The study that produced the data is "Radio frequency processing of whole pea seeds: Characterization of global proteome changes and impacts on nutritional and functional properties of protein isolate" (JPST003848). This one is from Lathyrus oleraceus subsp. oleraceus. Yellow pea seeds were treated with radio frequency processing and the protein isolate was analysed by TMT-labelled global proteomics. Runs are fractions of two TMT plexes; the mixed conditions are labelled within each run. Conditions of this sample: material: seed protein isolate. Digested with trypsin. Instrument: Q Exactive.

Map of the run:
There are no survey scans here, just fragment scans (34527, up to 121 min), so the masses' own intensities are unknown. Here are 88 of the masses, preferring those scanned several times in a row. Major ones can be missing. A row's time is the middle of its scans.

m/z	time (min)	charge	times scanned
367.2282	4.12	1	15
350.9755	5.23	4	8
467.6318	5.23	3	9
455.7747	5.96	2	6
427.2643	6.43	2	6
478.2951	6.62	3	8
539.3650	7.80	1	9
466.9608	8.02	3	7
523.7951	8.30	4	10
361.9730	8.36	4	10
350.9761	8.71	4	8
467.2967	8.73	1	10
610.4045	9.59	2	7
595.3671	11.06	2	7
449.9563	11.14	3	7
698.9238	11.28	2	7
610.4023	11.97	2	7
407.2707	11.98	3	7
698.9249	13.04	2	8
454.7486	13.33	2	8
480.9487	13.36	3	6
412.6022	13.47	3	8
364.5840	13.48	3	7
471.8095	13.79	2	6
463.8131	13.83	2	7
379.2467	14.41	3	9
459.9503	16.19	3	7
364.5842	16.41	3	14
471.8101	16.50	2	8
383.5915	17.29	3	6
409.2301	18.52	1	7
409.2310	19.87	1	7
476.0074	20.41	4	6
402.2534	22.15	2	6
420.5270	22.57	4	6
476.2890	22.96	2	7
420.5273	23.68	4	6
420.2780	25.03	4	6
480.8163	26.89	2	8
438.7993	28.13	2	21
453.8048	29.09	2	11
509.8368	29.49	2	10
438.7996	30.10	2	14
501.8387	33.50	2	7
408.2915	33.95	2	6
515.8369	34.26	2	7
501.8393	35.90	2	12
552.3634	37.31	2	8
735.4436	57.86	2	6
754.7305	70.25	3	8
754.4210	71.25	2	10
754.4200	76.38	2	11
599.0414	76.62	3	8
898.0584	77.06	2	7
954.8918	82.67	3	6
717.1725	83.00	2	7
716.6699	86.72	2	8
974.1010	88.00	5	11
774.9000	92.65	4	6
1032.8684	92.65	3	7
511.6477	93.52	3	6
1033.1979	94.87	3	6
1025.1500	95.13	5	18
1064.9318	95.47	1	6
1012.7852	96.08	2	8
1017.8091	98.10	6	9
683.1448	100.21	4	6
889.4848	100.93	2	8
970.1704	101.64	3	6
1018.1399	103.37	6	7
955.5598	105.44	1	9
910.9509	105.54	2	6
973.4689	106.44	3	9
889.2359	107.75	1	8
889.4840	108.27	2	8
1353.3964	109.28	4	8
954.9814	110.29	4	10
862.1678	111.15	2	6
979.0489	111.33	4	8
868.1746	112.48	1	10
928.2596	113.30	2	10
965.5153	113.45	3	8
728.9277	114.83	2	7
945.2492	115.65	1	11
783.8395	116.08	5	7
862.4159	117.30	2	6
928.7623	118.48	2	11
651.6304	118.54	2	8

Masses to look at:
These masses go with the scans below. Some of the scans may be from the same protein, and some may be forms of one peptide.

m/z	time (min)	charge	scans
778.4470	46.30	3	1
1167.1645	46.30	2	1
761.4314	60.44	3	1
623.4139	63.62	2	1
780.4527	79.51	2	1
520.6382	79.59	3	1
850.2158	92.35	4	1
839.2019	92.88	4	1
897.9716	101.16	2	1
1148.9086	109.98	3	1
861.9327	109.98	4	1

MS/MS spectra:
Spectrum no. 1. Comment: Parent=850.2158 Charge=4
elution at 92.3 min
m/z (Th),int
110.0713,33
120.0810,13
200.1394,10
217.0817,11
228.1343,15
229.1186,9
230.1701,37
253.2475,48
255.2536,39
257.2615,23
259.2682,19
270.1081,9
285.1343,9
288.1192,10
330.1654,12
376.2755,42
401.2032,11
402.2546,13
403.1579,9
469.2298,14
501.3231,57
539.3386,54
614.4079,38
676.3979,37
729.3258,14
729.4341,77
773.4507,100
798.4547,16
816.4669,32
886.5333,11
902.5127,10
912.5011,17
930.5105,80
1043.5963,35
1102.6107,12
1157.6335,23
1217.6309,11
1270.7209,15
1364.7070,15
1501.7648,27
Fragment matches: none made
Putative IDs: unidentified

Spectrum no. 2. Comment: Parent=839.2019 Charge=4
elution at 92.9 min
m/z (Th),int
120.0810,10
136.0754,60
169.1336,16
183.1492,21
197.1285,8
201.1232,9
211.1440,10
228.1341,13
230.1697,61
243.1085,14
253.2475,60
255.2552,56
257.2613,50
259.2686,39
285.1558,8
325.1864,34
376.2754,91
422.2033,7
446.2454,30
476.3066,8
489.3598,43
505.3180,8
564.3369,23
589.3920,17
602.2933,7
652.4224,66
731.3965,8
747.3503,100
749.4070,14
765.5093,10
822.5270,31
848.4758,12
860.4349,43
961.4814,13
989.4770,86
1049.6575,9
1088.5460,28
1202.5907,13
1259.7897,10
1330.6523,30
Fragment matches:
- 376.2754: y1+
- 489.3598: y2+
- 652.4224: y3+
- 765.5093: y4+
- 822.5270: y5+
- 1049.6575: y7+
- 1259.7897: y9+
- 446.2454: b2+
- 747.3503: b4+
- 860.4349: b5+
- 989.4770: b6+
- 1088.5460: b7+
- 1202.5907: b8+
- 1330.6523: b9+
- 961.4814: a6+
- 169.1336: internal PV-CO
- 183.1492: internal PI-CO
- 197.1285: internal PV
- 211.1440: internal PI
- 228.1341: internal IN
- 243.1085: internal NQ
- 285.1558: internal NLG
- 325.1864: internal QPV
- 602.2933: internal PVAGNY
- 136.0754: Imm-Y
- 230.1697: intact tag
Putative IDs:
* (tmt)-TDWDLEVNQPVAGNYYPINLGIYIK(tmt) (99%)

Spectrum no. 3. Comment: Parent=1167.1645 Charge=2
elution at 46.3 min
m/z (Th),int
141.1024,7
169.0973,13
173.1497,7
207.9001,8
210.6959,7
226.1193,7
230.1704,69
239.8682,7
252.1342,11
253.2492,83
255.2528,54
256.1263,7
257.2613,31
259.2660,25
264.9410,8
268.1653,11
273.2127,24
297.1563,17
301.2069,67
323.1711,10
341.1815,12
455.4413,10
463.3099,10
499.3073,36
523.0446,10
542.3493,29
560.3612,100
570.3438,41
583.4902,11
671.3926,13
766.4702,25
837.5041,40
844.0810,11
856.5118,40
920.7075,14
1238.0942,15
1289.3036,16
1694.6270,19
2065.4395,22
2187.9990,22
Fragment matches:
- 463.3099: y2+
- 560.3612: y3+
- 856.5118: y6+
- 301.2069: b1+
- 499.3073: b3+
- 570.3438: b4+
- 766.4702: b6+
- 837.5041: b7+
- 542.3493: y3-H2O+
- 671.3926: y4-NH3+
- 273.2127: a1+
- 141.1024: internal AP-CO
- 169.0973: internal AP
- 226.1193: internal QP
- 268.1653: internal APV
- 297.1563: internal QPA
- 341.1815: internal PAAT
- 230.1704: intact tag
Putative IDs:
* (tmt)-APTAPVAPAATATQPAQPSK(tmt) (90%)

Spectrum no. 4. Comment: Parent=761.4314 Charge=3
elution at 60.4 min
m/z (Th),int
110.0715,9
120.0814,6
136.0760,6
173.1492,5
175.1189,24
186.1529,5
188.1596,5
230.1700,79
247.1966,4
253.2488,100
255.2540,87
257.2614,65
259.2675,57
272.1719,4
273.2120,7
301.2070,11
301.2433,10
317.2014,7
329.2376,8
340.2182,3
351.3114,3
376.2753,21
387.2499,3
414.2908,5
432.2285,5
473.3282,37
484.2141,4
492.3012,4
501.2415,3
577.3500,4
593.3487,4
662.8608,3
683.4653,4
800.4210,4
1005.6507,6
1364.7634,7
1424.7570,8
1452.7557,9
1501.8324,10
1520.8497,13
Fragment matches:
- 376.2753: y1+
- 473.3282: y2+
- 683.4653: y4+
- 329.2376: b1+
- 492.3012: b2+
- 593.3487: b3+
- 1452.7557: b11+
- 800.4210: b12++
- 301.2433: a1+
- 1424.7570: a11+
- 120.0814: Imm-F
- 136.0760: Imm-Y
- 230.1700: intact tag
Putative IDs:
* (tmt)-VYTASTSIRDEFPIPK(tmt) (90%)

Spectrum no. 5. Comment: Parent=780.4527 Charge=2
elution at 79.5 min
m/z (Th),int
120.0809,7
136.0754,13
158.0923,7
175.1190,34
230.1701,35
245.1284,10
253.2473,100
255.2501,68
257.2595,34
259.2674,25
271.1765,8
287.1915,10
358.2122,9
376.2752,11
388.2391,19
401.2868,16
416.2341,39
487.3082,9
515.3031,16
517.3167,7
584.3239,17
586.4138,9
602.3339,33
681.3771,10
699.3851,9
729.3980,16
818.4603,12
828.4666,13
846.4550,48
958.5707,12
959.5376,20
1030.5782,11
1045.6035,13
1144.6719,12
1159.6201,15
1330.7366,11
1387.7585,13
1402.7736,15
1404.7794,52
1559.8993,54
Fragment matches:
- 175.1190: y1+
- 401.2868: y3+
- 958.5707: y8+
- 1045.6035: y9+
- 1144.6719: y10+
- 287.1915: b1+
- 416.2341: b2+
- 515.3031: b3+
- 602.3339: b4+
- 699.3851: b5+
- 846.4550: b6+
- 959.5376: b7+
- 1030.5782: b8+
- 1159.6201: b9+
- 158.0923: y1-NH3+
- 271.1765: y2-NH3+
- 584.3239: b4-H2O+
- 681.3771: b5-H2O+
- 388.2391: a2+
- 487.3082: a3+
- 818.4603: a6+
- 1559.8993: p+
- 245.1284: internal PF
- 358.2122: internal PFL
- 120.0809: Imm-F
- 230.1701: intact tag
Putative IDs:
* (tmt)-GEVSPFLAELLR (99%)

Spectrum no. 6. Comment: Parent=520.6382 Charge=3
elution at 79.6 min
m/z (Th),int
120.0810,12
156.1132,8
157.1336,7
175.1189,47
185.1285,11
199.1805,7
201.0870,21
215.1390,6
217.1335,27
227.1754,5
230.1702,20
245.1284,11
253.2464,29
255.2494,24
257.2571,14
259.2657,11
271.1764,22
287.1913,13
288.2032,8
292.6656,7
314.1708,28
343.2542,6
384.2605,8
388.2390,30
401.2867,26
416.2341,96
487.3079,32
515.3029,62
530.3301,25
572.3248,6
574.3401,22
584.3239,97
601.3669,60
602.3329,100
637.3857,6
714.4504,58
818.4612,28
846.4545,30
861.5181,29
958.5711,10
Same neutral mass as scan 5, at another charge and at about the same time. Shared peaks include that scan's b1+, b2+, b3+, b4+, b6+, y1+, y3+ and y8+.
Fragment matches:
- 175.1189: y1+
- 288.2032: y2+
- 401.2867: y3+
- 530.3301: y4+
- 601.3669: y5+
- 714.4504: y6+
- 861.5181: y7+
- 958.5711: y8+
- 287.1913: b1+
- 416.2341: b2+
- 515.3029: b3+
- 602.3329: b4+
- 846.4545: b6+
- 271.1764: y2-NH3+
- 384.2605: y3-NH3+
- 584.3239: b4-H2O+
- 388.2390: a2+
- 487.3079: a3+
- 574.3401: a4+
- 818.4612: a6+
- 157.1336: internal LA-CO
- 185.1285: internal LA
- 199.1805: internal LL-CO
- 201.0870: internal AE
- 217.1335: internal PF-CO
- 227.1754: internal LL
- 245.1284: internal PF
- 314.1708: internal LAE
- 120.0810: Imm-F
- 230.1702: intact tag
Putative IDs:
* (tmt)-GEVSPFLAELLR (99%)

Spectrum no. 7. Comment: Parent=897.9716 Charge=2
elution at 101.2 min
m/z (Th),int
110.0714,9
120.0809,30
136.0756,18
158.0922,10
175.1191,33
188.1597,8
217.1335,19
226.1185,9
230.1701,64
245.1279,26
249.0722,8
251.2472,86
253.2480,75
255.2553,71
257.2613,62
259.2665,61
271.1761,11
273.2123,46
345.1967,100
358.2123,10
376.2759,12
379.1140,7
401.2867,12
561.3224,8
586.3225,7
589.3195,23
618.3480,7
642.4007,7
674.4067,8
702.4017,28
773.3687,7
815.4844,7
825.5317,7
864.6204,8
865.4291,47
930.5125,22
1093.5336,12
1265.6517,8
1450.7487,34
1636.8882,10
Fragment matches:
- 175.1191: y1+
- 401.2867: y3+
- 865.4291: y7+
- 1093.5336: y9+
- 1450.7487: y12+
- 345.1967: b1+
- 589.3195: b3+
- 702.4017: b4+
- 815.4844: b5+
- 930.5125: b6+
- 158.0922: y1-NH3+
- 271.1761: y2-NH3+
- 561.3224: a3+
- 674.4067: a4+
- 358.2123: internal PFL
- 586.3225: internal PFLLD
- 120.0809: Imm-F
- 230.1701: intact tag
Putative IDs:
* [+229.1629]-DPFLLDC[+45.9877]VSEIIR (90%)

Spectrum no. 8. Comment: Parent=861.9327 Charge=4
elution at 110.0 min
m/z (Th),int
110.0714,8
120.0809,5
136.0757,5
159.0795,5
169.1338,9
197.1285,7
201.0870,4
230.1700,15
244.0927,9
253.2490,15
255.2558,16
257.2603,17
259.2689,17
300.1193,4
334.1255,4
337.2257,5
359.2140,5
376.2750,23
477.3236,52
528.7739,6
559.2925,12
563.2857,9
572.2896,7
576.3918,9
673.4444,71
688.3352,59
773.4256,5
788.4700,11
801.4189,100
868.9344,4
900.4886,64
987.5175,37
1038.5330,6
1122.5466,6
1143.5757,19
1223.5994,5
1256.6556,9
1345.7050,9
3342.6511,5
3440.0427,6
Fragment matches:
- 376.2750: y1+
- 477.3236: y2+
- 576.3918: y3+
- 673.4444: y4+
- 337.2257: y4++
- 788.4700: y5+
- 1122.5466: y8+
- 1223.5994: y9+
- 359.2140: b1+
- 559.2925: b3+
- 688.3352: b4+
- 801.4189: b5+
- 900.4886: b6+
- 987.5175: b7+
- 1345.7050: b11+
- 1143.5757: b9-H2O+
- 1256.6556: b10-H2O+
- 773.4256: a5+
- 169.1338: internal PV-CO
- 197.1285: internal PV
- 201.0870: internal AE
- 244.0927: internal QD
- 334.1255: internal LAC[+45.9877]
- 230.1700: intact tag
Putative IDs:
* [+229.1629]-EAEELVSSSLAC[+45.9877]LAESTLLTGC[+45.9877]QDPVTK[+229.1629] (90%)

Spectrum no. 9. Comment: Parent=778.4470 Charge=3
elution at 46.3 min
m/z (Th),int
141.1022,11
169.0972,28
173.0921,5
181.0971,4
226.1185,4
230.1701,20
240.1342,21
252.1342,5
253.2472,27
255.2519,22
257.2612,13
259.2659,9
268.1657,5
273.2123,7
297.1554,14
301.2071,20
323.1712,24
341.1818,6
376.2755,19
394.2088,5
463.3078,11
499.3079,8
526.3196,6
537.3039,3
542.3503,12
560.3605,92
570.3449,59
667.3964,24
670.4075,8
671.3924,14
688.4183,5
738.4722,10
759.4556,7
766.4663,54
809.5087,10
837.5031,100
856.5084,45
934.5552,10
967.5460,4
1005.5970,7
The same neutral mass as scan 3, at another charge and at about the same time. Shared peaks include that scan's b1+, b3+, b4+, b6+, b7+, y2+, y3+ and y6+.
Fragment matches:
- 376.2755: y1+
- 463.3078: y2+
- 560.3605: y3+
- 688.4183: y4+
- 759.4556: y5+
- 856.5084: y6+
- 301.2071: b1+
- 499.3079: b3+
- 570.3449: b4+
- 667.3964: b5+
- 766.4663: b6+
- 837.5031: b7+
- 934.5552: b8+
- 1005.5970: b9+
- 542.3503: y3-H2O+
- 670.4075: y4-H2O+
- 671.3924: y4-NH3+
- 967.5460: y7-NH3+
- 273.2123: a1+
- 738.4722: a6+
- 809.5087: a7+
- 141.1022: internal AP-CO
- 169.0972: internal AP
- 173.0921: internal TA
- 226.1185: internal QP
- 240.1342: internal APA
- 268.1657: internal APV
- 297.1554: internal QPA
- 341.1818: internal PAAT
- 394.2088: internal PAQP
- 537.3039: internal PTAPVA
- 230.1701: intact tag
Putative IDs:
* (tmt)-APTAPVAPAATATQPAQPSK(tmt) (99%)

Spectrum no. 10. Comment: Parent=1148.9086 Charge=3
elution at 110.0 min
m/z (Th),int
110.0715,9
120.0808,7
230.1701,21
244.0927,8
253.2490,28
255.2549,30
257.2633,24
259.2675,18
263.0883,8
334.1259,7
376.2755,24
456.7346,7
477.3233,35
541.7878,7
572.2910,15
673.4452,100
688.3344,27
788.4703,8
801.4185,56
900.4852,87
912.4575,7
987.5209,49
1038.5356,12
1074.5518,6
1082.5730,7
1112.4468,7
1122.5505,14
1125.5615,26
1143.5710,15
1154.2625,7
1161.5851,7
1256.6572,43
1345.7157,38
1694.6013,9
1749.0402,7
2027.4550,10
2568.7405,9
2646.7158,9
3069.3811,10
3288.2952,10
The same neutral mass as scan 8, in a different charge state and at about the same time. The peaks in common include scan 8's b6+, b7+, b11+, y1+, y2+, y4+, y5+ and y8+.
Fragment matches:
- 376.2755: y1+
- 477.3233: y2+
- 673.4452: y4+
- 788.4703: y5+
- 1122.5505: y8+
- 688.3344: b4+
- 801.4185: b5+
- 900.4852: b6+
- 987.5209: b7+
- 1074.5518: b8+
- 1161.5851: b9+
- 1345.7157: b11+
- 1143.5710: b9-H2O+
- 1256.6572: b10-H2O+
- 244.0927: internal QD
- 263.0883: internal C[+45.9877]L
- 334.1259: internal LAC[+45.9877]
- 230.1701: intact tag
Putative IDs:
* [+229.1629]-EAEELVSSSLAC[+45.9877]LAESTLLTGC[+45.9877]QDPVTK[+229.1629] (90%)

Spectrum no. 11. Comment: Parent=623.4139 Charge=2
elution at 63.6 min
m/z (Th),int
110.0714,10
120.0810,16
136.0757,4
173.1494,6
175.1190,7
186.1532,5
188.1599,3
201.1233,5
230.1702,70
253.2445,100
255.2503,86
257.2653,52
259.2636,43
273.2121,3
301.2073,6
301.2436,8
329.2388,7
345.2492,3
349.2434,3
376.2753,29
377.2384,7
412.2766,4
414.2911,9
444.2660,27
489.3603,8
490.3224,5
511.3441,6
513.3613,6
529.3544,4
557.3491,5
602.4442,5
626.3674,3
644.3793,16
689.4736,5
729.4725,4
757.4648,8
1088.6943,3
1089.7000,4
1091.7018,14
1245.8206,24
Fragment matches:
- 376.2753: y1+
- 489.3603: y2+
- 602.4442: y3+
- 689.4736: y4+
- 329.2388: b1+
- 444.2660: b2+
- 557.3491: b3+
- 644.3793: b4+
- 757.4648: b5+
- 626.3674: b4-H2O+
- 301.2436: a1+
- 529.3544: a3+
- 729.4725: a5+
- 1245.8206: p+
- 230.1702: intact tag
Putative IDs:
* (tmt)-VDLSLIK(tmt) (99%)

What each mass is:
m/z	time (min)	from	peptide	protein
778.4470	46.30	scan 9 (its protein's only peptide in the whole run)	(tmt)-APTAPVAPAATATQPAQPSK(tmt)	Ribosomal protein L19 (A0A9D4WEF8) (rests on one peptide)
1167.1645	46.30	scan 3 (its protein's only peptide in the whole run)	(tmt)-APTAPVAPAATATQPAQPSK(tmt)	Ribosomal protein L19 (A0A9D4WEF8) (rests on one peptide)
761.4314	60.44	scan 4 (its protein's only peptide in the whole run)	(tmt)-VYTASTSIRDEFPIPK(tmt)	L-ascorbate oxidase homolog (A0A9D4WJ48) (rests on one peptide)
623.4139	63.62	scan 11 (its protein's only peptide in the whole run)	(tmt)-VDLSLIK(tmt)	phenylalanine--tRNA ligase (A0A9D4VRW7) (rests on one peptide)
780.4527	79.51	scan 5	(tmt)-GEVSPFLAELLR	Ribonuclease (A0A9D4WM19)
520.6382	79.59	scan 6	(tmt)-GEVSPFLAELLR	Ribonuclease (A0A9D4WM19)
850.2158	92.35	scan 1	unlabelled	-
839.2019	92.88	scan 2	(tmt)-TDWDLEVNQPVAGNYYPINLGIYIK(tmt)	Alpha-mannosidase (A0A9D4XW30)
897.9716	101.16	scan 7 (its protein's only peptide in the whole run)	[+229.1629]-DPFLLDC[+45.9877]VSEIIR	ATP-dependent (S)-NAD(P)H-hydrate dehydratase (A0A9D5H090) (rests on one peptide)
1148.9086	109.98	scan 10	[+229.1629]-EAEELVSSSLAC[+45.9877]LAESTLLTGC[+45.9877]QDPVTK[+229.1629]	Alpha-mannosidase (A0A9D4XW30)
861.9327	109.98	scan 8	[+229.1629]-EAEELVSSSLAC[+45.9877]LAESTLLTGC[+45.9877]QDPVTK[+229.1629]	Alpha-mannosidase (A0A9D4XW30)

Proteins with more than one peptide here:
- Scans 2, 8 and 10: 2 peptides of Alpha-mannosidase (KIW84_033128, A0A9D4XW30). These scans cover residues 434-461 and 751-775 of its 1015 residues.